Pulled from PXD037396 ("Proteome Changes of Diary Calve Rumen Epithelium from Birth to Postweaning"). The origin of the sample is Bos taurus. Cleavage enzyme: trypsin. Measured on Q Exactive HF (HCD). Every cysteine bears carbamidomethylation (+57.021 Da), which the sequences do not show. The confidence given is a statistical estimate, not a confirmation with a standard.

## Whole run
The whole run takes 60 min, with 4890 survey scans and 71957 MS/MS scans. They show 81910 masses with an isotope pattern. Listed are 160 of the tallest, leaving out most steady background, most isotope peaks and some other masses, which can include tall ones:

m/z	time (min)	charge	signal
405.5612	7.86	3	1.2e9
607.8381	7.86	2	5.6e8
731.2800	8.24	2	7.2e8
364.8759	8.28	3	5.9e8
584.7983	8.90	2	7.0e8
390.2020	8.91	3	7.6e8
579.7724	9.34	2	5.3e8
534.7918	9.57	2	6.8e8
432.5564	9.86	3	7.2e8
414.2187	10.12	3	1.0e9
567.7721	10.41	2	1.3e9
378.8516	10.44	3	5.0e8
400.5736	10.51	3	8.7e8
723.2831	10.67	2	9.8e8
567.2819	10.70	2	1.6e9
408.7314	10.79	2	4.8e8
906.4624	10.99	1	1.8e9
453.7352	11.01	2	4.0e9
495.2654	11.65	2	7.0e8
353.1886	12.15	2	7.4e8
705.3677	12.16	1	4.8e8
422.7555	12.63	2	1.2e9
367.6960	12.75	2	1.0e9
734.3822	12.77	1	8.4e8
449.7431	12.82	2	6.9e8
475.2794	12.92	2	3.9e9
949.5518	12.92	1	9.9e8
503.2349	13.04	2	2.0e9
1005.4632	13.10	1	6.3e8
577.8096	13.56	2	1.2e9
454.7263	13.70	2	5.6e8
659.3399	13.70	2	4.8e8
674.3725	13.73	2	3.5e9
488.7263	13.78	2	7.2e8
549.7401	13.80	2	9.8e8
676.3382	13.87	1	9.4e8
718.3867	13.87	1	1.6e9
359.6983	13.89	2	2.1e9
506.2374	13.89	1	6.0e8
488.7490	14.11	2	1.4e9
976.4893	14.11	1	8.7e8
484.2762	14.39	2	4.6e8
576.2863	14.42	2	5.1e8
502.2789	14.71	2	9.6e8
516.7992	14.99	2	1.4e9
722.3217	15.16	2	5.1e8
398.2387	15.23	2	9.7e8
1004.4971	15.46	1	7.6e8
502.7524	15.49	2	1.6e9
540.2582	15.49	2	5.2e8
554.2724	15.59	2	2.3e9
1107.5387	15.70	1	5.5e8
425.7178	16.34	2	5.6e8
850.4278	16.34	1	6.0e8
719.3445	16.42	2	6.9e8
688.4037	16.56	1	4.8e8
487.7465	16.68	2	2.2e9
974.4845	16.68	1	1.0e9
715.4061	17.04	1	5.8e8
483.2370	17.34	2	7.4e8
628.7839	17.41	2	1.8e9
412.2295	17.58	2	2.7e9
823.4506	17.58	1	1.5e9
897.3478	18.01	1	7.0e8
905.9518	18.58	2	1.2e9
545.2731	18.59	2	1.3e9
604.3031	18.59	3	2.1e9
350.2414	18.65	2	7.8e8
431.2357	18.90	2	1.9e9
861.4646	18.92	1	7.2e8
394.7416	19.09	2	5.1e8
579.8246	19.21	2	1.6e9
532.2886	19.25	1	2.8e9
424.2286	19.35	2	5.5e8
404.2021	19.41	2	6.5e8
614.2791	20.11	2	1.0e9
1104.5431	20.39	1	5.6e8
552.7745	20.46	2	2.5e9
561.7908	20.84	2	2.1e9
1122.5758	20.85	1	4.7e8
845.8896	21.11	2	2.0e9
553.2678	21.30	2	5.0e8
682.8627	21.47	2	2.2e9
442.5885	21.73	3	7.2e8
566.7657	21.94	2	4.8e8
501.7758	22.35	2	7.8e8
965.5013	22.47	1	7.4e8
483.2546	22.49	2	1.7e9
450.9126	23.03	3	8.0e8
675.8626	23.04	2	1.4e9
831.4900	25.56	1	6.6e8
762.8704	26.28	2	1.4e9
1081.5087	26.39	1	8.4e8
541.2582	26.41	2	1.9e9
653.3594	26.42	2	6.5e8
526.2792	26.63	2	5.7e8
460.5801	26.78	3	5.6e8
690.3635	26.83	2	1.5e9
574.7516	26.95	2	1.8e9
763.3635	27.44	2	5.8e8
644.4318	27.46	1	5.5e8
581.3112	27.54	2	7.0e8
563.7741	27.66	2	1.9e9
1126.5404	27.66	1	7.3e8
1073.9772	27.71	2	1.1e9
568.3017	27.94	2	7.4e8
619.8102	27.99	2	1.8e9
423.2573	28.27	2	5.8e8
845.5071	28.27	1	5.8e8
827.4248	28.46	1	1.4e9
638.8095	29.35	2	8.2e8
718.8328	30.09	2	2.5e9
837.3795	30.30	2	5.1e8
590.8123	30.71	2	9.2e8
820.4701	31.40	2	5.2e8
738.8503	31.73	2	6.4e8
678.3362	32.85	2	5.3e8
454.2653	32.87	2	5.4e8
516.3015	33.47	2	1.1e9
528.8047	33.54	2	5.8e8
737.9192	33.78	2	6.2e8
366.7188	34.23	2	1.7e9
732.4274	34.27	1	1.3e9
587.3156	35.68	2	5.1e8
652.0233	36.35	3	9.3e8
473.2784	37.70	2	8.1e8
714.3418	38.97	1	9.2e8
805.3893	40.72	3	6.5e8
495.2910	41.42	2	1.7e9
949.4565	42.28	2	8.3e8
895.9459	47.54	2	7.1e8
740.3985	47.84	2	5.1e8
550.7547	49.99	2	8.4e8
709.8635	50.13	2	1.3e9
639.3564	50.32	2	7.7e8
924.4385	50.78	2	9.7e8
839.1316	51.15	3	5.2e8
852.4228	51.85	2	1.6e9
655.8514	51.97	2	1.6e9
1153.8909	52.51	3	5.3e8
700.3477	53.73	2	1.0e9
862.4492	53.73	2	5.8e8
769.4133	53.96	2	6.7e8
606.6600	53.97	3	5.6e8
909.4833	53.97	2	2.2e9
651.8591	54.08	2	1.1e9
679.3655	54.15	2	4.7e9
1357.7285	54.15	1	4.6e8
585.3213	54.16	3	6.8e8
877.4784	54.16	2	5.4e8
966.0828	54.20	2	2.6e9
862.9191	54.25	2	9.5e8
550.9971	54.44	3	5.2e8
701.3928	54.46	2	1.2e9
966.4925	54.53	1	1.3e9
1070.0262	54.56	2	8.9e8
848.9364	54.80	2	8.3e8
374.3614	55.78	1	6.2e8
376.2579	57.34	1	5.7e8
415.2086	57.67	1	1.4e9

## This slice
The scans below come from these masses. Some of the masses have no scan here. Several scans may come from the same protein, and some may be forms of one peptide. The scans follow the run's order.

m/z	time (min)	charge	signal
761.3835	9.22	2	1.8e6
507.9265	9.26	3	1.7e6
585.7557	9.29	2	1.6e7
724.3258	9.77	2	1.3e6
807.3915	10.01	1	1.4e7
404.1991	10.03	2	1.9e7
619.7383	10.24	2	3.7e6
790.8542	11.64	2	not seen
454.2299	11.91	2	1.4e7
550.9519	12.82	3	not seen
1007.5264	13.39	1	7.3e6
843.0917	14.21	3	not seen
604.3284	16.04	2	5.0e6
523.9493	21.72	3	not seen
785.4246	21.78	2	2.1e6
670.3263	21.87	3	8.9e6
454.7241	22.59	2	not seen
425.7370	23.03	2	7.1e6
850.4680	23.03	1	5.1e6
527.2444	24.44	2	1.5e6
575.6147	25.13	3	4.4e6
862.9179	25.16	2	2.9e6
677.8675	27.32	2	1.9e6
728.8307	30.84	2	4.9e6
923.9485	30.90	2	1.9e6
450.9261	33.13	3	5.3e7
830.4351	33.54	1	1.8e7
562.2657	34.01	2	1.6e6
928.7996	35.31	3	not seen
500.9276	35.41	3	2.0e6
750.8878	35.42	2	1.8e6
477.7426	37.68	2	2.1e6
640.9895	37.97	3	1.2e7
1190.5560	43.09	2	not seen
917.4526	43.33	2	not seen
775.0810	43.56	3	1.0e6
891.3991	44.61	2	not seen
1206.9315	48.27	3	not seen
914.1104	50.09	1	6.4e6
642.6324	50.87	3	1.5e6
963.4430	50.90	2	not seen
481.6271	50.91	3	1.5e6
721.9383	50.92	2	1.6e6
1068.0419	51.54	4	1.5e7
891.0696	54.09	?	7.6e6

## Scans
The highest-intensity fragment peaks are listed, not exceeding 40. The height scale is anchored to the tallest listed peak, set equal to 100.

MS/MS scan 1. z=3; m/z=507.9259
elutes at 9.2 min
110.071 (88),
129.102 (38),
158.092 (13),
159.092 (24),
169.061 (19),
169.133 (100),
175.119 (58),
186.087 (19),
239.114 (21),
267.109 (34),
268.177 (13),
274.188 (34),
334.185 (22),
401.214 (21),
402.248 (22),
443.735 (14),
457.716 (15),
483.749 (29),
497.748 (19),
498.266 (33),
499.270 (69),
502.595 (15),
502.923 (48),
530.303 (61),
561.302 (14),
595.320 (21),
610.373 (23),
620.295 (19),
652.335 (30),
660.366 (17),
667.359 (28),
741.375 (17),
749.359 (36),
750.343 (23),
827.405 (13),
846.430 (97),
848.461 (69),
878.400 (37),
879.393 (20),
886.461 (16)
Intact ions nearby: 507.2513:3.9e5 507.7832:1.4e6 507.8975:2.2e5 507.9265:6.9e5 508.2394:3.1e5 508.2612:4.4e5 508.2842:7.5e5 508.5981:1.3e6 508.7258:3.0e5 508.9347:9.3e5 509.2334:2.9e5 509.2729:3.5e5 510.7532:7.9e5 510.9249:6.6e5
Likeliest peptide: ANEGSSKPVGPPPER (confidence 99%)
From: Allograft inflammatory factor 1 (AIF1L, A0A3Q1LZC1)
Labelled peaks: 158.09 -> a2, 169.06 -> b2-NH3, 175.12 -> y1, 186.09 -> b2, 401.21 -> y3, 498.27 -> y4, 595.32 -> y5, 652.34 -> y6, 848.46 -> y8

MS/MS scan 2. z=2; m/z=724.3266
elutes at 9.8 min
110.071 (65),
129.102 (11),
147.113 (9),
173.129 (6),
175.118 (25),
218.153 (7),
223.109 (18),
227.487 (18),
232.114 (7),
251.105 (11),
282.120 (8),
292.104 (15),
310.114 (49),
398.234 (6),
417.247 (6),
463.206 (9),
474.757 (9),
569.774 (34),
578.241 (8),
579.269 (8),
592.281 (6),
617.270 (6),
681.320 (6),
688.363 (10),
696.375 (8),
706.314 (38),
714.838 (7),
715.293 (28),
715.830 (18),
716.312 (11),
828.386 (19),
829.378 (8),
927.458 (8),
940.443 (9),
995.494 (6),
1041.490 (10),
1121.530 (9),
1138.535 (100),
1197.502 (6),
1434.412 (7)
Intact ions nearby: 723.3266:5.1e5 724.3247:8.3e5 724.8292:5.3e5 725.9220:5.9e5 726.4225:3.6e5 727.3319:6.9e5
Likeliest peptide: DGHPNVLHDCQR (confidence 99%)
From: Huntingtin-interacting protein 1-related protein (HIP1R, A0AAA9TRR7)
Labelled peaks: 110.07 -> immonium H, 175.12 -> y1, 282.12 -> a3, 292.10 -> b3-H2O, 310.11 -> b3, 463.21 -> y3, 569.77 -> y9(2+), 578.24 -> y4, 715.29 -> y5, 828.39 -> y6, 927.46 -> y7, 1041.49 -> y8, 1121.53 -> y9-NH3, 1138.54 -> y9

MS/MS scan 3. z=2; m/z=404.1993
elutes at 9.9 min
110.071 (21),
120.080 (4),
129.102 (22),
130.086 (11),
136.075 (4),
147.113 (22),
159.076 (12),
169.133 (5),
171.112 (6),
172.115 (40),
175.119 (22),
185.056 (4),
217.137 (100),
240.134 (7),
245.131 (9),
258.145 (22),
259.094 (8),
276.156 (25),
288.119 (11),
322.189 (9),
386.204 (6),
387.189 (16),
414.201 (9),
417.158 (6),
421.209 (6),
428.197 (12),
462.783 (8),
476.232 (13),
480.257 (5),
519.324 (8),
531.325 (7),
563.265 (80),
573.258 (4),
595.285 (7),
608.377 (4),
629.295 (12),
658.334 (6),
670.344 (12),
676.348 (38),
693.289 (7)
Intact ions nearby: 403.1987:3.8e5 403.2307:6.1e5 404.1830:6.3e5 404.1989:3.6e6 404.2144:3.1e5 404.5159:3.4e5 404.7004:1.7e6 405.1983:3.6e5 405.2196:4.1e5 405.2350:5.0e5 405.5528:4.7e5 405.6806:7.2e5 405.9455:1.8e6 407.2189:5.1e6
Likeliest peptide: MLSAEEK (confidence 85%)
From: Hemoglobin fetal subunit beta (P02081) (or a close relative)
Labelled peaks: 129.10 -> y1-H2O, 130.09 -> y1-NH3, 147.11 -> y1, 159.08 -> internal SA, 217.14 -> a2, 245.13 -> b2, 258.15 -> y2-H2O, 259.09 -> internal EE, 276.16 -> y2, 288.12 -> internal SAE, 387.19 -> y3-H2O, 417.16 -> internal SAEE, 476.23 -> y4, 563.27 -> y5, 658.33 -> y6-H2O, 676.35 -> y6

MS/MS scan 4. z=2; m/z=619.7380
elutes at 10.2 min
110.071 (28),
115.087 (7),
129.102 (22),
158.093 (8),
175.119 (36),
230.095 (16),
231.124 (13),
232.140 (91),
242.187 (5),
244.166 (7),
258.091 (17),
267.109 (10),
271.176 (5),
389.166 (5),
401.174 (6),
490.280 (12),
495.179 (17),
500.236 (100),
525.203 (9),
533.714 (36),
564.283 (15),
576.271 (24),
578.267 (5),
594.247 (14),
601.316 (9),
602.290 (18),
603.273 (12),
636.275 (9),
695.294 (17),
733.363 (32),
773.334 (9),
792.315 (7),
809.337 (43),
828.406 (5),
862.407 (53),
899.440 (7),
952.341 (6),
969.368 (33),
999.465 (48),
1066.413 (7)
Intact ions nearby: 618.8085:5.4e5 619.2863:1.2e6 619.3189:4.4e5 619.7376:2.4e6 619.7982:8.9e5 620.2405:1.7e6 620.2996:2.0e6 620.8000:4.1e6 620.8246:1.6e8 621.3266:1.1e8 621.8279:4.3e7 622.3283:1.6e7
Likeliest peptide: GDPCNTVCCR (confidence 99%)
From: Phospholipase B-like 1 (PLBD1, Q9GL30)
Labelled peaks: 158.09 -> y1-NH3, 175.12 -> y1, 495.18 -> y3, 525.20 -> y8-NH3(2+), 533.71 -> y8(2+), 594.25 -> y4, 695.29 -> y5, 792.32 -> y6-NH3, 809.34 -> y6, 952.34 -> y7-NH3, 969.37 -> y7, 1066.41 -> y8

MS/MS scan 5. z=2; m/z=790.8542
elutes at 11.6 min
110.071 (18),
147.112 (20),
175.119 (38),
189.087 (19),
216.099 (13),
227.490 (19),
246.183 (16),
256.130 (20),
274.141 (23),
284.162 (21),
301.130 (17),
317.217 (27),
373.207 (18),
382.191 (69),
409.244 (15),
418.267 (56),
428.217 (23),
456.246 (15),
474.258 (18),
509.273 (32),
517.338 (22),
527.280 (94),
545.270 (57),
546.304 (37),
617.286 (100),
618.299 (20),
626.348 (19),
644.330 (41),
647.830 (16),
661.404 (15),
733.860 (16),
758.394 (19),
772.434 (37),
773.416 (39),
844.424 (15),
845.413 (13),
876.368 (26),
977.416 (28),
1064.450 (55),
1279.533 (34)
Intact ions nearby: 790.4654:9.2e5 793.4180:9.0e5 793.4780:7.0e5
Likeliest peptide: STISQSTSGDPETDR (confidence 99%)
From: Eukaryotic translation initiation factor 2A (EIF2A, A0AAA9SB04)
Labelled peaks: 175.12 -> y1, 189.09 -> b2, 284.16 -> b3-H2O, 617.29 -> y5, 876.37 -> y8, 977.42 -> y9, 1064.45 -> y10, 1279.53 -> y12

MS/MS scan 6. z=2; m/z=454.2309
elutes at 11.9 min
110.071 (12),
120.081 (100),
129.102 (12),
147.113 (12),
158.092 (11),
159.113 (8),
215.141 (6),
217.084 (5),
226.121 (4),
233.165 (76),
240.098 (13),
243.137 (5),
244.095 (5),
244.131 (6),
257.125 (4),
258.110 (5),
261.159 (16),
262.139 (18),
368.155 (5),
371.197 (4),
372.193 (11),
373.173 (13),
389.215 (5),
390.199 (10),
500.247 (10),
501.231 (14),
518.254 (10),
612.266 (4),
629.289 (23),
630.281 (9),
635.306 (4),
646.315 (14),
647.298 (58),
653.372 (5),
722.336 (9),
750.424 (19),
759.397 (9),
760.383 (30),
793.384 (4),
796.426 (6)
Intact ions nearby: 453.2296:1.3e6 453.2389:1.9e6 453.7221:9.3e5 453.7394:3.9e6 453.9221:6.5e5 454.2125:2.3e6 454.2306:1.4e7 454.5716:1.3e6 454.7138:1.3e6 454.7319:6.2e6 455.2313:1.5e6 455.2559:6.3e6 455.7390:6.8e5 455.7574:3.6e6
Likeliest peptide: LFQEENK (confidence 75%)
From: Isoform 2 of Protein chibby homolog 2 (CBY2, A6QQS3-2) (or a close relative), if the peptide is right
Labelled peaks: 120.08 -> immonium F, 129.10 -> y1-H2O, 147.11 -> y1, 233.17 -> a2, 244.13 -> y2-NH3, 261.16 -> b2, 372.19 -> b3-NH3, 373.17 -> y3-NH3, 389.22 -> b3, 390.20 -> y3, 500.25 -> b4-H2O, 501.23 -> b4-NH3, 518.25 -> b4, 629.29 -> b5-H2O, 630.28 -> b5-NH3, 647.30 -> b5

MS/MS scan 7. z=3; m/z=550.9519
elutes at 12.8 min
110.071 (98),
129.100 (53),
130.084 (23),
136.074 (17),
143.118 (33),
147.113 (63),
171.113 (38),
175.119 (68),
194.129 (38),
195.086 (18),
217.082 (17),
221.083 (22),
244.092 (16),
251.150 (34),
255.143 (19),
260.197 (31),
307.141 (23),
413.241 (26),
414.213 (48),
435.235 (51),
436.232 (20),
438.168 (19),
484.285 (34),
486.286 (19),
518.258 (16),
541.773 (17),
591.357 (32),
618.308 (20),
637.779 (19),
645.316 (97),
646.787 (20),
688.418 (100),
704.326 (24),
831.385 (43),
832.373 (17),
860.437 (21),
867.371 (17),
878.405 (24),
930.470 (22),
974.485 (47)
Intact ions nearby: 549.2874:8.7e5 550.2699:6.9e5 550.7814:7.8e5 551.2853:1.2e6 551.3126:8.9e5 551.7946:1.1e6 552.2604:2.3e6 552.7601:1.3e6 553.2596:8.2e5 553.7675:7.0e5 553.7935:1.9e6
Likeliest peptide: VDGHSSKDDIHTVLK (confidence 90%)
From: Eukaryotic translation elongation factor 1 epsilon-1 (EEF1E1, Q3SZ15)
Labelled peaks: 110.07 -> immonium H, 130.08 -> y1-NH3, 147.11 -> y1, 260.20 -> y2, 413.24 -> y7(2+), 637.78 -> b12-H2O(2+), 646.79 -> b12(2+)

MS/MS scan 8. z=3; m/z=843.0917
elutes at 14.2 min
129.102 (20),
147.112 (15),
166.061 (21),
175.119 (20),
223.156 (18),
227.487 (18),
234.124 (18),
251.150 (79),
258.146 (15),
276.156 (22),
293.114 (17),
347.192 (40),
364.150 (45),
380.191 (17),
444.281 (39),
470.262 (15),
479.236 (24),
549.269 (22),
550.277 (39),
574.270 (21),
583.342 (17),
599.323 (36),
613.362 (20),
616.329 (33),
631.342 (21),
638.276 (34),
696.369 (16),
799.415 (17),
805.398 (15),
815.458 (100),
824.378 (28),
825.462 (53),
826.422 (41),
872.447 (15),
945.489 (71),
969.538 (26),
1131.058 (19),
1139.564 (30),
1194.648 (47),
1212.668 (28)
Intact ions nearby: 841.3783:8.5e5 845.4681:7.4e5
Likeliest peptide: LHEEEPPQNMKPQPGNEKPLSK (confidence 90%)
From: Eukaryotic translation initiation factor 2A (EIF2A, A0AAA9SB04)
Labelled peaks: 129.10 -> y1-H2O, 147.11 -> y1, 223.16 -> a2, 251.15 -> b2, 380.19 -> b3, 444.28 -> y4, 638.28 -> b5, 805.40 -> y21(3+), 815.46 -> y7, 945.49 -> y17(2+), 969.54 -> y9, 1194.65 -> y11

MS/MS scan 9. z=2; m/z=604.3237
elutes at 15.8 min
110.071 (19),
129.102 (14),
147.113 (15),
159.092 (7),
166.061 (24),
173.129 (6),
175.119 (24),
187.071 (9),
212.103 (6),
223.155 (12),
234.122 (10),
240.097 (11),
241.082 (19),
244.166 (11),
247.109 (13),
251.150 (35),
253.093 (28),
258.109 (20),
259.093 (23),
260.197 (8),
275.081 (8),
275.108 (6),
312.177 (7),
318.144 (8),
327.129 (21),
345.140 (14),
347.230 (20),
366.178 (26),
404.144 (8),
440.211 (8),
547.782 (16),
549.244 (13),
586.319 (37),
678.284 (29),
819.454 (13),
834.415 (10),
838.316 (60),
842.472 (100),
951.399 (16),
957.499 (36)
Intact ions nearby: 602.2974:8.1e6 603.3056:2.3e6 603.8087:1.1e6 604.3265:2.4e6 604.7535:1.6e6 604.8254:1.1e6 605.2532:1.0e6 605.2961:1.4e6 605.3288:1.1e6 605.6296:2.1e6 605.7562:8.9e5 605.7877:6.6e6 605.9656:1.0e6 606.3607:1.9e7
Likeliest peptide: IHDPQLVTER (confidence 90%)
From: Aspartate--tRNA ligase, cytoplasmic (DARS1, Q3SYZ4)
Labelled peaks: 110.07 -> immonium H, 175.12 -> y1, 223.16 -> a2, 251.15 -> b2, 366.18 -> b3, 547.78 -> y9(2+), 842.47 -> y7, 957.50 -> y8
Another precursor seems to contribute: EGALCEENMR, charge 2, m/z 604.75; its peaks: 187.07 -> b2, 258.11 -> b3, 549.24 -> y4, 678.28 -> y5, 838.32 -> y6, 951.40 -> y7

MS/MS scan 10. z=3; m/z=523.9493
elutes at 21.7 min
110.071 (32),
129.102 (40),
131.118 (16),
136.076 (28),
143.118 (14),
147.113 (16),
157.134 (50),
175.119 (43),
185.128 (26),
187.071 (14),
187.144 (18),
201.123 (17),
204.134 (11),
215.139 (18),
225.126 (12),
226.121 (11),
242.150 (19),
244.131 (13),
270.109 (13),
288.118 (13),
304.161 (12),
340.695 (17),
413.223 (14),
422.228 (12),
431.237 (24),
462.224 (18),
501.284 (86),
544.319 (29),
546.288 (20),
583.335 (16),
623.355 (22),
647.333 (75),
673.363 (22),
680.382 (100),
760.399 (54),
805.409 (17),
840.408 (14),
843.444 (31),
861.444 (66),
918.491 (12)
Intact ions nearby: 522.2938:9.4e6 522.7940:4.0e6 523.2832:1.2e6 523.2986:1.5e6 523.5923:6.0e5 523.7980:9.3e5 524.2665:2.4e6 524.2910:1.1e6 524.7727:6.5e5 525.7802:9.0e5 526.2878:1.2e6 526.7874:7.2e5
Likeliest peptide: LQELDKYPGIHTR (confidence 99%)
From: Dehydrogenase/reductase SDR family member 6 (BDH2, Q3T046)
Labelled peaks: 110.07 -> immonium H, 136.08 -> immonium Y, 175.12 -> y1, 225.13 -> b2-NH3, 242.15 -> b2, 340.70 -> y6(2+), 413.22 -> y3, 422.23 -> y7(2+), 583.34 -> y5, 680.38 -> y6, 843.44 -> y7
Another precursor seems to contribute: ALTSELANAR, charge 2, m/z 523.28; its peaks: 185.13 -> b2, 431.24 -> y4, 544.32 -> y5, 673.36 -> y6, 861.44 -> y8

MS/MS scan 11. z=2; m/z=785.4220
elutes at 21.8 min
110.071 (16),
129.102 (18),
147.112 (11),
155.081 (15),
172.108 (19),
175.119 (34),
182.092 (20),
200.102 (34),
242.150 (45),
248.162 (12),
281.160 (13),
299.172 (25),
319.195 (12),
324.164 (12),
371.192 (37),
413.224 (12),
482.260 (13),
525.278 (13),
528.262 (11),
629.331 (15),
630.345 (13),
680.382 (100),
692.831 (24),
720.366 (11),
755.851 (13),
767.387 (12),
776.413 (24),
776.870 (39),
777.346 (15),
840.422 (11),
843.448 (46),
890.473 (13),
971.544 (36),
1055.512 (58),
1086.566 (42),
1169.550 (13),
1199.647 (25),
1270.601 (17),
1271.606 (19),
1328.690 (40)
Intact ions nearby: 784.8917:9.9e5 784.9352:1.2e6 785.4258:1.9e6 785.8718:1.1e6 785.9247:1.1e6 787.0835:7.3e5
The same neutral mass as scan 10, in a different charge state and at about the same time. Recurring here: that scan's b2, y1, y3, y6 and y7.
Likeliest peptide: LQELDKYPGIHTR (confidence 99%)
From: Dehydrogenase/reductase SDR family member 6 (BDH2, Q3T046)
Labelled peaks: 110.07 -> immonium H, 155.08 -> internal PG, 175.12 -> y1, 242.15 -> b2, 371.19 -> b3, 413.22 -> y3, 680.38 -> y6, 720.37 -> y12-NH3(2+), 776.41 -> p-H2O(2+), 843.45 -> y7, 890.47 -> b7, 971.54 -> y8, 1086.57 -> y9, 1199.65 -> y10, 1328.69 -> y11

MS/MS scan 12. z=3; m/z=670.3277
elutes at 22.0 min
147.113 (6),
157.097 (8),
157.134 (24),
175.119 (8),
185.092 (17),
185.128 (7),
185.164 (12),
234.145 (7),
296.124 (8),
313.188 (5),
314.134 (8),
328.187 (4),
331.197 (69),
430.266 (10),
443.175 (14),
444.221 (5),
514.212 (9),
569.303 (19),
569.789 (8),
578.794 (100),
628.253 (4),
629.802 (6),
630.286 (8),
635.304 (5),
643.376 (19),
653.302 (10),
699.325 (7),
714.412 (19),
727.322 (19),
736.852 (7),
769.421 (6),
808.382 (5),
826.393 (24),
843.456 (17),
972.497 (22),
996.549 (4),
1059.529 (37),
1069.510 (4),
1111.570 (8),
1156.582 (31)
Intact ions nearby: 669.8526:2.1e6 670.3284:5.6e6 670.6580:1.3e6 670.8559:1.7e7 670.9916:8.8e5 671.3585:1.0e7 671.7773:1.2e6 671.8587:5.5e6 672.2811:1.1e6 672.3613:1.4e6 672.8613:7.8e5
Likeliest peptide: DGAPLQVCVDGRCYTLGK (confidence 20%); alternatively GAM(+15.99)ITHRNVVSDCSAFVK with an M+1 precursor (confidence 10%)
Labelled peaks for the leading candidate: 147.11 -> y1, 826.39 -> y14-NH3(2+), 1069.51 -> y9

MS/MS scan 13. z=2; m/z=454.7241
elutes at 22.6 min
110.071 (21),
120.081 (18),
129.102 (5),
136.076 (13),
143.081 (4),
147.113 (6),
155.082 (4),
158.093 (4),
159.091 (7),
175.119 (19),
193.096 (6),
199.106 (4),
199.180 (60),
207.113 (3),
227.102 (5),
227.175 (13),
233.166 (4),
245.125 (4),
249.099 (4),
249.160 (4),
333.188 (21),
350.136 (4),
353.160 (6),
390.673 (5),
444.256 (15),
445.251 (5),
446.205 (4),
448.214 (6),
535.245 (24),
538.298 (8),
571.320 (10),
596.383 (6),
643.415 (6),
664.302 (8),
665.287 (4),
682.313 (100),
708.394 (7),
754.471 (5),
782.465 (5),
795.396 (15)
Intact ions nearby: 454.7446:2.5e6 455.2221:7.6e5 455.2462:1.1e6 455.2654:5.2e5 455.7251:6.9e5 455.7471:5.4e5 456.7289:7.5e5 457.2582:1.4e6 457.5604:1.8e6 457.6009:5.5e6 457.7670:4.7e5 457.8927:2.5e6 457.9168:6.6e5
Likeliest peptide: no reliable match

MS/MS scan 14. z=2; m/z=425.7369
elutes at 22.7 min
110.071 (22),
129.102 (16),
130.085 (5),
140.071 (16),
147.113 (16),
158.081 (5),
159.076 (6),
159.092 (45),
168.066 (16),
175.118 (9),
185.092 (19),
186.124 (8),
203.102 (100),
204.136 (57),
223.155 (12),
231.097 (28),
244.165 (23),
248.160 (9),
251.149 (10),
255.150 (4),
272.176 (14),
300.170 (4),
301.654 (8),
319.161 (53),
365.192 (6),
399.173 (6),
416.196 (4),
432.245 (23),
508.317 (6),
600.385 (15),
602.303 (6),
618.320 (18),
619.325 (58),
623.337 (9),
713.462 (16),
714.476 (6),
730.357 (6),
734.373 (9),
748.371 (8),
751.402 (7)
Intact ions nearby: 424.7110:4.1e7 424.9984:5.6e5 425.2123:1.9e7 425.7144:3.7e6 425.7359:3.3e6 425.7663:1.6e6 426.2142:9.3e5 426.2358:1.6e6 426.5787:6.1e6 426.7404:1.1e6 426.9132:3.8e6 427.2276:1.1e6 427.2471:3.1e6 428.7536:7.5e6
Likeliest peptide: VQDFLTK (confidence 90%)
From: Phospholipase B-like 1 (PLBD1, Q9GL30)
Labelled peaks: 129.10 -> y1-H2O, 130.09 -> y1-NH3, 147.11 -> y1, 248.16 -> y2, 508.32 -> y4, 623.34 -> y5, 734.37 -> y6-NH3, 751.40 -> y6

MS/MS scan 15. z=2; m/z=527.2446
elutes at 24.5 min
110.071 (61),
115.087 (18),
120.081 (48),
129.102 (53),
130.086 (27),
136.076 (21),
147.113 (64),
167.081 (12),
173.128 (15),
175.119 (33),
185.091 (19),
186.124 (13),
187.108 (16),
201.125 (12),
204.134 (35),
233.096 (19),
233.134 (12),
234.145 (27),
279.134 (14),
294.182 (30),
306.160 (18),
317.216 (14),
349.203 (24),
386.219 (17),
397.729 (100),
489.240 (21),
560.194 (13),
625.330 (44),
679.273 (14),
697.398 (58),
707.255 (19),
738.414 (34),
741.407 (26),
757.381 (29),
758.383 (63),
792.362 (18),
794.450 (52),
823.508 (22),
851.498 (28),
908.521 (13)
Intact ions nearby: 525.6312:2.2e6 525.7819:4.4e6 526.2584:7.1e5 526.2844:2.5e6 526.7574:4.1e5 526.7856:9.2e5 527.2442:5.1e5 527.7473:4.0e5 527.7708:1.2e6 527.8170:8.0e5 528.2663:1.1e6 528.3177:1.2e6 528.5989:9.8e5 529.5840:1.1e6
Likeliest peptide: HCDFFISK (confidence 99%)
From: dipeptidyl-peptidase IV (DPP8, F1N1L4)
Labelled peaks: 110.07 -> immonium H, 120.08 -> immonium F, 129.10 -> y1-H2O, 130.09 -> y1-NH3, 147.11 -> y1, 234.15 -> y2, 560.19 -> b4, 707.26 -> b5
Another precursor seems to contribute: RIPEEILGK, charge 2, m/z 527.82; its peaks: 204.13 -> y2, 317.22 -> y3, 625.33 -> b5, 738.41 -> b6, 851.50 -> b7, 908.52 -> b8

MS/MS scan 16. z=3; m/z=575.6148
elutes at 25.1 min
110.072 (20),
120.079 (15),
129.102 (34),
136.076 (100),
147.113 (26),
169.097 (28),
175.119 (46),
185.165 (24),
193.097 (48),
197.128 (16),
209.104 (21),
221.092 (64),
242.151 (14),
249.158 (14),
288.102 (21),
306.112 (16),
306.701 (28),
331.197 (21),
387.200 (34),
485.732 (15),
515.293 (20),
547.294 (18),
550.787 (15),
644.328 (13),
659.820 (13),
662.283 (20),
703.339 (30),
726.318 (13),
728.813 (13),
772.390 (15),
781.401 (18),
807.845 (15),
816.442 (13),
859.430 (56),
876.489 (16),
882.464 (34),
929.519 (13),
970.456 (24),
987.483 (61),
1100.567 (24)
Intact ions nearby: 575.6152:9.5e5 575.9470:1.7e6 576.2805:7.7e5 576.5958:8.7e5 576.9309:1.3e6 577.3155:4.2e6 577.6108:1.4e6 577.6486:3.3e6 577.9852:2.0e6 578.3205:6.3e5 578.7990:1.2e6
Likeliest peptide: YGVSSMIQSQEKPDR (confidence 99%)
From: Aspartate--tRNA ligase, cytoplasmic (DARS1, Q3SYZ4)
Labelled peaks: 136.08 -> immonium Y, 175.12 -> y1, 193.10 -> a2, 221.09 -> b2, 242.15 -> internal IQ, 288.10 -> internal SSM-H2O, 306.11 -> internal SSM, 387.20 -> y3, 485.73 -> y8-NH3(2+), 515.29 -> y4, 550.79 -> y9(2+), 644.33 -> y5, 659.82 -> y11(2+), 703.34 -> y12(2+), 772.39 -> y6, 859.43 -> y7, 970.46 -> y8-NH3, 987.48 -> y8, 1100.57 -> y9

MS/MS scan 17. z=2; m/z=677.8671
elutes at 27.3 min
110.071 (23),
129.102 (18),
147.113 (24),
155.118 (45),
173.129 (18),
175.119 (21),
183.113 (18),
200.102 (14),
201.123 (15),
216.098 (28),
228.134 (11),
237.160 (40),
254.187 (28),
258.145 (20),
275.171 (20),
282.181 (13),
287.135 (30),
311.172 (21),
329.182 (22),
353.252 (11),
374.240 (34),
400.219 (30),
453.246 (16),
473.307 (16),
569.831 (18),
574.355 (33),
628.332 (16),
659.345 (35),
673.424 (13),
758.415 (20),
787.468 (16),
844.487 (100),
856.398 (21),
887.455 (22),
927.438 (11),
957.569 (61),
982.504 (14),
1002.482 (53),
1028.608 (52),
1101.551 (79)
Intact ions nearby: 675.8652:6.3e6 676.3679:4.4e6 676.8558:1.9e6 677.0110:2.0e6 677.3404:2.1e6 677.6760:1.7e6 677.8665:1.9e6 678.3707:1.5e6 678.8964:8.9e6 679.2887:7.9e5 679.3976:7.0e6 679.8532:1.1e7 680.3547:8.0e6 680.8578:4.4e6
Likeliest peptide: (+26.02)-VKVDEVGGEALGR (confidence 70%)
From: Hemoglobin fetal subunit beta (P02081) (or a close relative), if the peptide is right
Labelled peaks: 175.12 -> y1, 237.16 -> b2-NH3, 254.19 -> b2, 353.25 -> b3, 659.35 -> y7, 758.42 -> y8, 887.46 -> y9, 1002.48 -> y10, 1101.55 -> y11

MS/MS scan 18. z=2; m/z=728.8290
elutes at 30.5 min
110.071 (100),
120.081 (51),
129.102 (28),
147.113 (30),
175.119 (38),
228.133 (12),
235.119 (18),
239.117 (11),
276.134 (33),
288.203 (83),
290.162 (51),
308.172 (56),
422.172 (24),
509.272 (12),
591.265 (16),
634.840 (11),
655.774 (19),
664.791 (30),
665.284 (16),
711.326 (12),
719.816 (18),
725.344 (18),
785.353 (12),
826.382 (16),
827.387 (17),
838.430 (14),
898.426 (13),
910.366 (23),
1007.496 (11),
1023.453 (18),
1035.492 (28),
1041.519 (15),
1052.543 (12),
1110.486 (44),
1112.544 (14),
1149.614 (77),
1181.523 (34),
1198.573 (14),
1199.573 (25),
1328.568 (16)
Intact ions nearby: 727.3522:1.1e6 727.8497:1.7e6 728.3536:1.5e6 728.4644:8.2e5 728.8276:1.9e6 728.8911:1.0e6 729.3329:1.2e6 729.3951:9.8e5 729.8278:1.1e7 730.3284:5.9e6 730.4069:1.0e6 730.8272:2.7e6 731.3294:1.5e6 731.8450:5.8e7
Likeliest peptide: GAFASLSELHCDK with a sodium ion in place of a proton (+21.982 Da) (unlocalised) (confidence 90%)
From: Hemoglobin fetal subunit beta (P02081) (or a close relative)
Labelled peaks: 110.07 -> immonium H, 120.08 -> immonium F, 129.10 -> y1-H2O, 147.11 -> y1, 276.13 -> b3, 422.17 -> y3, 591.27 -> y10(2+), 655.77 -> b12(2+), 664.79 -> y11(2+), 719.82 -> p-H2O(2+), 785.35 -> b8, 898.43 -> b9, 910.37 -> y7, 1007.50 -> a10, 1023.45 -> y8, 1035.49 -> b10, 1110.49 -> y9, 1181.52 -> y10

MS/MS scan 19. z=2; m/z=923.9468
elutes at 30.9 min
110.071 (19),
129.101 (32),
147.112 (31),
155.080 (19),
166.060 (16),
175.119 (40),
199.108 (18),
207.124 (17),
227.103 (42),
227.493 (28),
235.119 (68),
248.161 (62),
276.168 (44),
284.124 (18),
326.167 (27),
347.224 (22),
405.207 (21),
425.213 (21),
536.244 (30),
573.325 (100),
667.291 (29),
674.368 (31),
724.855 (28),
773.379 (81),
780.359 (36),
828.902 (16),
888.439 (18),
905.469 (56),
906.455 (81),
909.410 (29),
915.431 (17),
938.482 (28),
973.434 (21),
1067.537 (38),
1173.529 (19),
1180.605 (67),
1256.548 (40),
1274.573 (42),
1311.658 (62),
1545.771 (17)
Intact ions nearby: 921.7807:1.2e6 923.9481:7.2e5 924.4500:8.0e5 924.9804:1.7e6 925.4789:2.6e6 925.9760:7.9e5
Likeliest peptide: ATEPHMLETYTPEVTK (confidence 99%)
From: Exportin 7 (XPO7, A0A3Q1MT69)
Labelled peaks: 110.07 -> immonium H, 129.10 -> y1-H2O, 147.11 -> y1, 155.08 -> b2-H2O, 199.11 -> internal TP, 207.12 -> internal PH-CO, 227.10 -> internal EP, 235.12 -> internal PH, 248.16 -> y2, 284.12 -> b3-H2O, 347.22 -> y3, 536.24 -> b5, 573.33 -> y5, 667.29 -> b6, 674.37 -> y6, 724.86 -> y12(2+), 773.38 -> y13(2+), 780.36 -> b7, 828.90 -> y14-H2O(2+), 888.44 -> y15(2+), 909.41 -> b8, 915.43 -> p-NH3(2+), 938.48 -> y8, 1067.54 -> y9, 1173.53 -> b10, 1180.61 -> y10, 1256.55 -> b11-H2O, 1274.57 -> b11, 1311.66 -> y11, 1545.77 -> y13

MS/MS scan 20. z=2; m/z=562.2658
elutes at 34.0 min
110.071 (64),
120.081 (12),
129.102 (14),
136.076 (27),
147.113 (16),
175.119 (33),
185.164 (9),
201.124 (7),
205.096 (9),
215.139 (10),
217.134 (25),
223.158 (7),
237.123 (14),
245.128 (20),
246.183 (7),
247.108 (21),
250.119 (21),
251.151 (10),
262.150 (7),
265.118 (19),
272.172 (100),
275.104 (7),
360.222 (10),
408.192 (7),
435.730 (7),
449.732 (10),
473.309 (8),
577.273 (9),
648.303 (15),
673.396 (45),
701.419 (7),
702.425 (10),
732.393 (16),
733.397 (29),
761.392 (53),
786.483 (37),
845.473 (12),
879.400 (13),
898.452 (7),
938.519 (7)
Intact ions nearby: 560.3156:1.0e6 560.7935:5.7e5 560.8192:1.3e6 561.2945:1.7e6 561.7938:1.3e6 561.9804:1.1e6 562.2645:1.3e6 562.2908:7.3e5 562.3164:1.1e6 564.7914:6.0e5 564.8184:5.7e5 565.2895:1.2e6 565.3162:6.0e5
Likeliest peptide: PFYTMPDPR (confidence 95%)
From: Aspartate--tRNA ligase, cytoplasmic (DARS1, Q3SYZ4)
Labelled peaks: 120.08 -> immonium F, 136.08 -> immonium Y, 175.12 -> y1, 217.13 -> a2, 245.13 -> b2, 272.17 -> y2, 408.19 -> b3, 879.40 -> y7

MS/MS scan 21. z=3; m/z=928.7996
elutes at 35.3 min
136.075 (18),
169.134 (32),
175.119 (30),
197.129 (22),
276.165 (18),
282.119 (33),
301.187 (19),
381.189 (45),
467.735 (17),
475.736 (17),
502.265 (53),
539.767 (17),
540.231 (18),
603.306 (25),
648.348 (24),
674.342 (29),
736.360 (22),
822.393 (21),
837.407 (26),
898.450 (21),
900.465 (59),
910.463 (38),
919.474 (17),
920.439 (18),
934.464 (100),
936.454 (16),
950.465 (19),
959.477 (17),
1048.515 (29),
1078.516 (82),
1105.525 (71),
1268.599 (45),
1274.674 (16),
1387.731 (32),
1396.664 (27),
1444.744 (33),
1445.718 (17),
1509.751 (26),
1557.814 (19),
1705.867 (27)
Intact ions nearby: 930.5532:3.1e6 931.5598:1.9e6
Likeliest peptide: SGHVPAVSNTQPVLQYGNPYATPETR with an M+1 precursor (confidence 99%)
From: Tax1-binding protein 1 homolog (TAX1BP1, Q2KJE0)
Labelled peaks: 136.08 -> immonium Y, 169.13 -> internal VP-CO, 175.12 -> y1, 197.13 -> internal VP, 276.17 -> y2, 282.12 -> b3, 381.19 -> b4, 467.74 -> y8(2+), 475.74 -> b10(2+), 502.27 -> y4, 539.77 -> b11(2+), 603.31 -> y5, 648.35 -> b7, 674.34 -> y6, 837.41 -> y7, 934.46 -> y8, 950.47 -> b10, 959.48 -> y17-NH3(2+), 1048.52 -> y9, 1078.52 -> b11, 1105.53 -> y10, 1268.60 -> y11, 1387.73 -> b14, 1396.66 -> y12, 1509.75 -> y13, 1705.87 -> y15

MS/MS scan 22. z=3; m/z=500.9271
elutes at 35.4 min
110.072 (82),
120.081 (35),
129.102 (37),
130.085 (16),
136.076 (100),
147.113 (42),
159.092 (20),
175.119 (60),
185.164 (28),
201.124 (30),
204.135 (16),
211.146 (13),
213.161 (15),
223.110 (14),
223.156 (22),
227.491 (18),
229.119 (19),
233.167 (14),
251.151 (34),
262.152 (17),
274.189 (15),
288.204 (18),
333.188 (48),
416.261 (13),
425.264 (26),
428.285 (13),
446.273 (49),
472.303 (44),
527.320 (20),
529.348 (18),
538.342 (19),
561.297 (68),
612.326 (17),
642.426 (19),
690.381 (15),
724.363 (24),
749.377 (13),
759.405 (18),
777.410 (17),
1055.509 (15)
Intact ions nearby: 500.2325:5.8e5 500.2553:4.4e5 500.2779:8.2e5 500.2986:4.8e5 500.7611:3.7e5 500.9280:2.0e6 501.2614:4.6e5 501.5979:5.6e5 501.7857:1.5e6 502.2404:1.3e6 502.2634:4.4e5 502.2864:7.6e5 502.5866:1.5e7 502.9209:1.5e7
Likeliest peptide: KLGLDYSYDLASR (confidence 99%)
From: Phospholipase B-like 1 (PLBD1, Q9GL30)
Labelled peaks: 136.08 -> immonium Y, 175.12 -> y1, 201.12 -> internal LD-CO, 229.12 -> internal LD, 262.15 -> y2, 333.19 -> y3, 446.27 -> y4, 527.32 -> b5, 561.30 -> y5, 690.38 -> b6, 724.36 -> y6, 759.41 -> b7-H2O, 777.41 -> b7, 1055.51 -> b9

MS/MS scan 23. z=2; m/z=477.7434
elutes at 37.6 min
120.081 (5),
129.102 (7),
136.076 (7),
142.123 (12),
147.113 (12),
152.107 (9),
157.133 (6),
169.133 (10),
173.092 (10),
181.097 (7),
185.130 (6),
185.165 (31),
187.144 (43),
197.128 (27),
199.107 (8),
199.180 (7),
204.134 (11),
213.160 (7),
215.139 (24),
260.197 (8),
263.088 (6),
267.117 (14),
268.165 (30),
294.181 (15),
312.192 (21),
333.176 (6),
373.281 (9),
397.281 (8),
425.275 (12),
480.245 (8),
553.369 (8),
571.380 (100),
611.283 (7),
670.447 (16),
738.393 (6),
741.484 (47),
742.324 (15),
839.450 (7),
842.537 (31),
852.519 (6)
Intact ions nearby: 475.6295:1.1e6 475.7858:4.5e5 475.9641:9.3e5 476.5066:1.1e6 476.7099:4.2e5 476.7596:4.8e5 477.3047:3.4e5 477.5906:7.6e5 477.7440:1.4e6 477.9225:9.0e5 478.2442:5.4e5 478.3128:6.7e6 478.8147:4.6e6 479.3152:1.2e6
Likeliest peptide: LVMMFEGK (confidence 99%)
From: Allograft inflammatory factor 1 (AIF1L, A0A3Q1LZC1)
Labelled peaks: 120.08 -> immonium F, 129.10 -> y1-H2O, 147.11 -> y1, 185.17 -> a2, 204.13 -> y2, 213.16 -> b2, 333.18 -> y3, 480.25 -> y4, 611.28 -> y5, 742.32 -> y6
Another precursor seems to contribute: LTAVPTLLK, charge 2, m/z 478.31; its peaks: 215.14 -> b2, 260.20 -> y2, 373.28 -> y3, 571.38 -> y5, 670.45 -> y6, 741.48 -> y7, 842.54 -> y8

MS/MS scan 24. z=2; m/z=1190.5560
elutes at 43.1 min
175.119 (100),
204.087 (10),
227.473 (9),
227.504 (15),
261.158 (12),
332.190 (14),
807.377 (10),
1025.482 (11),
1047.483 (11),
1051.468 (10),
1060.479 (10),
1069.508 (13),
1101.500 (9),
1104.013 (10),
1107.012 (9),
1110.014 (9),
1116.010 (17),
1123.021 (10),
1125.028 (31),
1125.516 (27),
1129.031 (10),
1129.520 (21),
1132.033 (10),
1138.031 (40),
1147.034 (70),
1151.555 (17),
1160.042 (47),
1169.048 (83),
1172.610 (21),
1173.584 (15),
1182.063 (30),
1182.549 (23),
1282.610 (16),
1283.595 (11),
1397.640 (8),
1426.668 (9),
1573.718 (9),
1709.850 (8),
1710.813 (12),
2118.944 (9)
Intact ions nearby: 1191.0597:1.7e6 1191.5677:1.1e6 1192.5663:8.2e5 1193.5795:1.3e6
Likeliest peptide: NVNNEVHFFENN(+0.98)NFNTIANK (confidence 25%); alternatively NVNNEVHFFEN(+0.98)NNFNTIANK (confidence 20%); alternatively NVNNEVHFFENNN(+0.98)FNTIANK (confidence 15%); alternatively NVNNEVHFFENNNFN(+0.98)TIANK (confidence 15%)
From: Eukaryotic translation initiation factor 2A (EIF2A, A0AAA9SB04), if the peptide is right
Labelled peaks for the leading candidate: 261.16 -> y2, 332.19 -> y3, 807.38 -> b7, 1051.47 -> b18-H2O(2+), 1060.48 -> b18(2+), 1101.50 -> b9, 1125.03 -> y19-NH3(2+), 1426.67 -> y12, 1573.72 -> y13, 1710.81 -> y14

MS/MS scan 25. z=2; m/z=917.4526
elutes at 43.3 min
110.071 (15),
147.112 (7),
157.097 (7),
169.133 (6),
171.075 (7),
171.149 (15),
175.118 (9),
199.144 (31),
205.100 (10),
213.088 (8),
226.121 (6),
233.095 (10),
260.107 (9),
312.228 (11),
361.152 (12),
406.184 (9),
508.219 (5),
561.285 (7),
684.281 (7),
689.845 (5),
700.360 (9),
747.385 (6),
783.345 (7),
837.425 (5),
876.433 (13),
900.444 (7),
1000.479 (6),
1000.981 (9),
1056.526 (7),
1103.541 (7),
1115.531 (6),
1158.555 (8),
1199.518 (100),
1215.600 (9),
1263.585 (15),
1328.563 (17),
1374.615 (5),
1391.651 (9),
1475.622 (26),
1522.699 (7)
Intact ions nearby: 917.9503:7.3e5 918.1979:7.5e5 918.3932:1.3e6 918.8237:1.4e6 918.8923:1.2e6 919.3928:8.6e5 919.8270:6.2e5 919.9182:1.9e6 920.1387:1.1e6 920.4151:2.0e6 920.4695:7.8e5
Likeliest peptide: VVLMQCNIESVEEGVK (confidence 99%)
From: Nuclear receptor-binding protein (NRBP1, A0AAA9S957)
Labelled peaks: 147.11 -> y1, 171.15 -> a2, 199.14 -> b2, 312.23 -> b3, 561.29 -> y5, 747.39 -> y7, 876.43 -> y8, 1103.54 -> y10, 1263.59 -> y11, 1374.62 -> y12-NH3, 1391.65 -> y12, 1522.70 -> y13

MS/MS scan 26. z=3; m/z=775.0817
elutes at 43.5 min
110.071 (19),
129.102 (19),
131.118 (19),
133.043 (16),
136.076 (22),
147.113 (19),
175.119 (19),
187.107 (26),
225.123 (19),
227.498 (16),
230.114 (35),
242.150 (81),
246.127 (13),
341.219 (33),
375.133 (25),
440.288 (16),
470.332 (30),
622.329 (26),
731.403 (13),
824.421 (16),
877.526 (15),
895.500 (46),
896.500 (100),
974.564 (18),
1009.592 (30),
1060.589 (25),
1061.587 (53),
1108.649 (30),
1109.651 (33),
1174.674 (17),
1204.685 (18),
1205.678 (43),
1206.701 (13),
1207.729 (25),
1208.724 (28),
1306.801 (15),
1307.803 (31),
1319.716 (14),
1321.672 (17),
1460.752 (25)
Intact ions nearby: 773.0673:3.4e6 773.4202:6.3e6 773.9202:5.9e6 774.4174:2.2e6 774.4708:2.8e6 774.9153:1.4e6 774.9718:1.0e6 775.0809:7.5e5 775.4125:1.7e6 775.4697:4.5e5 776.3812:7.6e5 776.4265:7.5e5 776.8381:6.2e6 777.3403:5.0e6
Likeliest peptide: LQSQAVHVPQEAYDSSLPLIK (confidence 60%)
From: Serine/threonine-protein kinase MRCK beta (CDC42BPB, E1BP72), if the peptide is right
Labelled peaks: 110.07 -> immonium H, 129.10 -> y1-H2O, 136.08 -> immonium Y, 147.11 -> y1, 225.12 -> b2-NH3, 242.15 -> b2, 470.33 -> y4, 1460.75 -> y13

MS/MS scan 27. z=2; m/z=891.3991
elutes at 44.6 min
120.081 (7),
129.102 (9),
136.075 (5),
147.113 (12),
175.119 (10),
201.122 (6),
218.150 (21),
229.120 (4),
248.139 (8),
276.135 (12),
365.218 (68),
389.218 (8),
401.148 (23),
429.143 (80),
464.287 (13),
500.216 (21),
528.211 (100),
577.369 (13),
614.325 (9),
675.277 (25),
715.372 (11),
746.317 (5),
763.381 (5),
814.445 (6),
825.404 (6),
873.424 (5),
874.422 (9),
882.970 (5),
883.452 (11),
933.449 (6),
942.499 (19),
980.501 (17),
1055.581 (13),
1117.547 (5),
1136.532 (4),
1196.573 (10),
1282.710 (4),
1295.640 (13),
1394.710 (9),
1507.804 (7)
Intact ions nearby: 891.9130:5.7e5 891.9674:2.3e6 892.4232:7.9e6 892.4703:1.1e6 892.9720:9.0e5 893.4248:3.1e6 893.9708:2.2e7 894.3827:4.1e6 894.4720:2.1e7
Likeliest peptide: GDFSEEALEQDAPAFR (confidence 60%)
From: Translation initiation factor eIF2 assembly protein (CDC123, Q2YDG3), if the peptide is right
Labelled peaks: 120.08 -> immonium F, 175.12 -> y1, 933.45 -> y8, 1117.55 -> y10

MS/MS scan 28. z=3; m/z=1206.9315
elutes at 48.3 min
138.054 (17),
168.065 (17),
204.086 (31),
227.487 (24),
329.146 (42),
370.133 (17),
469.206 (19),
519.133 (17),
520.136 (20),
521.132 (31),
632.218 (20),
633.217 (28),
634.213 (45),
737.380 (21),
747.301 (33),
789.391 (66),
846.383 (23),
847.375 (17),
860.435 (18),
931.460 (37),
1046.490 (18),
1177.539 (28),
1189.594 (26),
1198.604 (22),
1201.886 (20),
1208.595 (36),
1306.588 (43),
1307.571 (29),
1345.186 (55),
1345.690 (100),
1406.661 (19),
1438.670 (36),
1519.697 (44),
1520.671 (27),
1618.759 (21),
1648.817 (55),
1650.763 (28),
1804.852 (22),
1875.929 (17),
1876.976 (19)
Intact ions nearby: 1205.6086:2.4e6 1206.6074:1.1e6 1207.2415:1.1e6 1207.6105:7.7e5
Likeliest peptide: VNDASINTDPAATASTVDVKPLPSTAETDFDNLTK (confidence 60%)
From: Tax1-binding protein 1 homolog (TAX1BP1, Q2KJE0), if the peptide is right
Labelled peaks: 329.15 -> b3, 469.21 -> b5-H2O, 737.38 -> y6, 1345.19 -> y26(2+), 1345.69 -> y26(2+) M+1, 1438.67 -> y13, 1648.82 -> y15

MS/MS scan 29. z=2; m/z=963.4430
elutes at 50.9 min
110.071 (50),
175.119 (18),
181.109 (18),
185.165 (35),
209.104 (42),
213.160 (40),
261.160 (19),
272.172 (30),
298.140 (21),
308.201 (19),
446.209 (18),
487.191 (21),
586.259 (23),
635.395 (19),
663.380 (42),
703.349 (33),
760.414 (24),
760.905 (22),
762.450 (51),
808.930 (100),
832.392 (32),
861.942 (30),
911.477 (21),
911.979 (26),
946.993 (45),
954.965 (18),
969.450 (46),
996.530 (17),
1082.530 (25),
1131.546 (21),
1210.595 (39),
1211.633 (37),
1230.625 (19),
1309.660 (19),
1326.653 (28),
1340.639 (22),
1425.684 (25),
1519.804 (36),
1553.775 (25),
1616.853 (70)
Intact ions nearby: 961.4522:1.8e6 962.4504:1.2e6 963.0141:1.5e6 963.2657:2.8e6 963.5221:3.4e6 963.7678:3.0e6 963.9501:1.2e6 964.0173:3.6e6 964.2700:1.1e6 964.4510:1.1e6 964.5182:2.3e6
Likeliest peptide: HADYVMAQMDGLFAGATK (confidence 60%)
From: Phospholipase B-like 1 (PLBD1, Q9GL30), if the peptide is right
Labelled peaks: 110.07 -> immonium H, 181.11 -> a2, 209.10 -> b2, 487.19 -> b4, 586.26 -> b5, 1340.64 -> y13

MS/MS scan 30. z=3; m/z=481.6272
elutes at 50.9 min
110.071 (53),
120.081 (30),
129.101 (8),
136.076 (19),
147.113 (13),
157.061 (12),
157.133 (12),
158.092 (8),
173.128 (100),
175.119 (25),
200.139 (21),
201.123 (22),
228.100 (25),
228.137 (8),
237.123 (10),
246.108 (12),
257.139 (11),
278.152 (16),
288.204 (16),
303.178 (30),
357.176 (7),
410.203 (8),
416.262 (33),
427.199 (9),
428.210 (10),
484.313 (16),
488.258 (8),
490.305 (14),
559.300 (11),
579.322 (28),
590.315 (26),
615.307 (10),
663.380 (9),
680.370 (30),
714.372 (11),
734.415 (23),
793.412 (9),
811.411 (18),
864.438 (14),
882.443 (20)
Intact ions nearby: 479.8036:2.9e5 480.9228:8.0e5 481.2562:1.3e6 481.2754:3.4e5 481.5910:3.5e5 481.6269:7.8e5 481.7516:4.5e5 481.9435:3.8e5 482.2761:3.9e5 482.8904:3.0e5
Likeliest peptide: KELIINEILVMK (confidence 90%)
From: non-specific serine/threonine protein kinase (PAK2, A0A3Q1M0G8)
Labelled peaks: 129.10 -> y1-H2O, 147.11 -> y1, 278.15 -> y2, 484.31 -> b4, 490.31 -> y4

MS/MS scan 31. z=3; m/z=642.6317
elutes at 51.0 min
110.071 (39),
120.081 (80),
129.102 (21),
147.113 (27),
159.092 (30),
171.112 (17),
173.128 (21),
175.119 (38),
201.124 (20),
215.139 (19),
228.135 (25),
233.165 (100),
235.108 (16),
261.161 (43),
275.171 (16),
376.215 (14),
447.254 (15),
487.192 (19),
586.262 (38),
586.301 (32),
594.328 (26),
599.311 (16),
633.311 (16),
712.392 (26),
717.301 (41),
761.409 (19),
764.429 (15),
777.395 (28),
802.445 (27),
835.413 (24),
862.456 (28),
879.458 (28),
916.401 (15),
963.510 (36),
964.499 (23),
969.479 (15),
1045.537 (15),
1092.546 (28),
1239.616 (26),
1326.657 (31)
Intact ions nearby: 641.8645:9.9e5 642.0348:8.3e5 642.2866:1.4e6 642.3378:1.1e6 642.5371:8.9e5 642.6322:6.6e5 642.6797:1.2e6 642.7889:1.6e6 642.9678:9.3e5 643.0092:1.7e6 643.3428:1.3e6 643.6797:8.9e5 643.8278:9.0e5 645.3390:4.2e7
Likeliest peptide: HADYVMAQMDGLFAGATK (confidence 99%)
From: Phospholipase B-like 1 (PLBD1, Q9GL30)
Labelled peaks: 110.07 -> immonium H, 120.08 -> immonium F, 129.10 -> y1-H2O, 147.11 -> y1, 376.22 -> y4, 447.25 -> y5, 487.19 -> b4, 586.26 -> b5, 594.33 -> y6, 717.30 -> b6, 764.43 -> y8, 879.46 -> y9, 916.40 -> b8

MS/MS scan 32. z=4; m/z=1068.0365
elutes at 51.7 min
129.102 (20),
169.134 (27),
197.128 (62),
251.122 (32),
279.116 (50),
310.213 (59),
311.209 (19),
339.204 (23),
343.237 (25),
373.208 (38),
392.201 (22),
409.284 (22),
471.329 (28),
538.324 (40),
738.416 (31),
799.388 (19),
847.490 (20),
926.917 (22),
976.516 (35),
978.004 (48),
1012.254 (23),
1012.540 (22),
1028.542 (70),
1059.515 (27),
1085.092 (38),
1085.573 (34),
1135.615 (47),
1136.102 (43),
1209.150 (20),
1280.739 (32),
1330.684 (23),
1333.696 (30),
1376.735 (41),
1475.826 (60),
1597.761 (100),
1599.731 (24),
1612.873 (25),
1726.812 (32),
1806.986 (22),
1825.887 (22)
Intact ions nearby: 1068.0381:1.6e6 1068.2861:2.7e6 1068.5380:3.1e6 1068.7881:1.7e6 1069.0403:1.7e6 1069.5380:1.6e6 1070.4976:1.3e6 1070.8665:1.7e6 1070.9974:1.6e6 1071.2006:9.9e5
Likeliest peptide: MFILDKVEGDTCSLNEFTITGSTYAPIGEIHKDDKPVK (confidence 90%)
From: Calcium-transporting ATPase (ATP2A2, A0AAA9T933)
Labelled peaks: 129.10 -> y1-H2O, 169.13 -> internal PV-CO, 197.13 -> internal PV, 251.12 -> a2, 279.12 -> b2, 339.20 -> internal APIG, 343.24 -> y3, 373.21 -> internal TITG, 392.20 -> b3, 471.33 -> y4, 738.42 -> y13(2+), 847.49 -> b7, 926.92 -> b16(2+), 976.52 -> b8, 978.00 -> y18(2+), 1028.54 -> y19(2+), 1085.09 -> y20(2+), 1135.62 -> y21(2+), 1209.15 -> y22(2+), 1330.68 -> y24(2+), 1475.83 -> y13

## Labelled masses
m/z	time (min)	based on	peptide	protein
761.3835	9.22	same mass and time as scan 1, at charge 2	ANEGSSKPVGPPPER	AIF1L
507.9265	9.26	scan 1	ANEGSSKPVGPPPER	AIF1L
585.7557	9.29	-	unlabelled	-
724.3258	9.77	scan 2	DGHPNVLHDCQR	HIP1R
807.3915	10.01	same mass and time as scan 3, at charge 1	MLSAEEK	Hemoglobin fetal subunit beta (P02081) (or a close relative)
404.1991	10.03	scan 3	MLSAEEK	Hemoglobin fetal subunit beta (P02081) (or a close relative)
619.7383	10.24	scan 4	GDPCNTVCCR	PLBD1
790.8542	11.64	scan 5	STISQSTSGDPETDR	EIF2A
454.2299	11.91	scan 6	LFQEENK (uncertain)	CBY2 (or a close relative), if the peptide is right
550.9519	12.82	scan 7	VDGHSSKDDIHTVLK	EEF1E1
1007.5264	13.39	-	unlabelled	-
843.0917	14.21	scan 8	LHEEEPPQNMKPQPGNEKPLSK	EIF2A
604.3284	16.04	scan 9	IHDPQLVTER	DARS1
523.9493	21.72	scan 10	LQELDKYPGIHTR	BDH2
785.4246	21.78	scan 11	LQELDKYPGIHTR	BDH2
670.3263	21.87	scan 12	DGAPLQVCVDGRCYTLGK (only a guess)	-
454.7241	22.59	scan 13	unlabelled	-
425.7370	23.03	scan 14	VQDFLTK	PLBD1
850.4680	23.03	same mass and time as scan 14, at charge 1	VQDFLTK	PLBD1
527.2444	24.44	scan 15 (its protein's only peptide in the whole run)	HCDFFISK	DPP8 (rests on one peptide)
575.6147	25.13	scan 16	YGVSSMIQSQEKPDR	DARS1
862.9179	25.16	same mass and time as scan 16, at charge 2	YGVSSMIQSQEKPDR	DARS1
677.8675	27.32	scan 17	(+26.02)-VKVDEVGGEALGR (uncertain)	Hemoglobin fetal subunit beta (P02081) (or a close relative), if the peptide is right
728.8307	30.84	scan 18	GAFASLSELHCDK + a sodium ion in place of a proton (+21.982 Da) (site open)	Hemoglobin fetal subunit beta (P02081) (or a close relative)
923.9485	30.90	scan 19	ATEPHMLETYTPEVTK	XPO7
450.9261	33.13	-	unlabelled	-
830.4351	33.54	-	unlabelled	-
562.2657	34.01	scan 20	PFYTMPDPR	DARS1
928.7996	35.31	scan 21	SGHVPAVSNTQPVLQYGNPYATPETR with an M+1 precursor	TAX1BP1
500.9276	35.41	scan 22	KLGLDYSYDLASR	PLBD1
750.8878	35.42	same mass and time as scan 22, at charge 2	KLGLDYSYDLASR	PLBD1
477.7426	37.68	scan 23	LVMMFEGK	AIF1L
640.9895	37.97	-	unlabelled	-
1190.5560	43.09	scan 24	NVNNEVHFFENN(+0.98)NFNTIANK (only a guess)	EIF2A, if the peptide is right
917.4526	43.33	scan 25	VVLMQCNIESVEEGVK	NRBP1
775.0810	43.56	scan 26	LQSQAVHVPQEAYDSSLPLIK (uncertain)	CDC42BPB, if the peptide is right
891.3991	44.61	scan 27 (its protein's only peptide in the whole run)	GDFSEEALEQDAPAFR (uncertain)	CDC123, if the peptide is right (rests on one peptide)
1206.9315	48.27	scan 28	VNDASINTDPAATASTVDVKPLPSTAETDFDNLTK (uncertain)	TAX1BP1, if the peptide is right
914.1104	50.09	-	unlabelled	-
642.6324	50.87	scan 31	HADYVMAQMDGLFAGATK	PLBD1
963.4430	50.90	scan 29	HADYVMAQMDGLFAGATK (uncertain)	PLBD1, if the peptide is right
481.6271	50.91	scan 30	KELIINEILVMK	PAK2
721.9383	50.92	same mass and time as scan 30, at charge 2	KELIINEILVMK	PAK2
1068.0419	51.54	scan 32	MFILDKVEGDTCSLNEFTITGSTYAPIGEIHKDDKPVK	ATP2A2
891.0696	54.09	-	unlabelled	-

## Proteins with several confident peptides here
- Scans 1 and 23: 2 peptides of Allograft inflammatory factor 1 (AIF1L, A0A3Q1LZC1). These scans cover residues 224-246 of its 252 residues.
- Scans 3 and 18: 2 peptides of Hemoglobin fetal subunit beta (P02081). These scans cover residues 1-7 and 82-94 of its 145 residues. Scan 17 may belong here too.
- Scans 4, 14, 22 and 31: 4 peptides of Phospholipase B-like 1 (PLBD1, Q9GL30). These scans cover residues 132-138, 158-175, 418-430 and 464-473 of its 545 residues. Scan 29 may belong here too.
- Scans 5 and 8: 2 peptides of Eukaryotic translation initiation factor 2A (EIF2A, A0AAA9SB04). These scans cover residues 461-482 and 521-535 of its 613 residues. Scan 24 may belong here too.
- Scans 9, 16 and 20: 3 peptides of Aspartate--tRNA ligase, cytoplasmic (DARS1, Q3SYZ4). These scans cover residues 29-43, 400-408 and 432-441 of its 501 residues.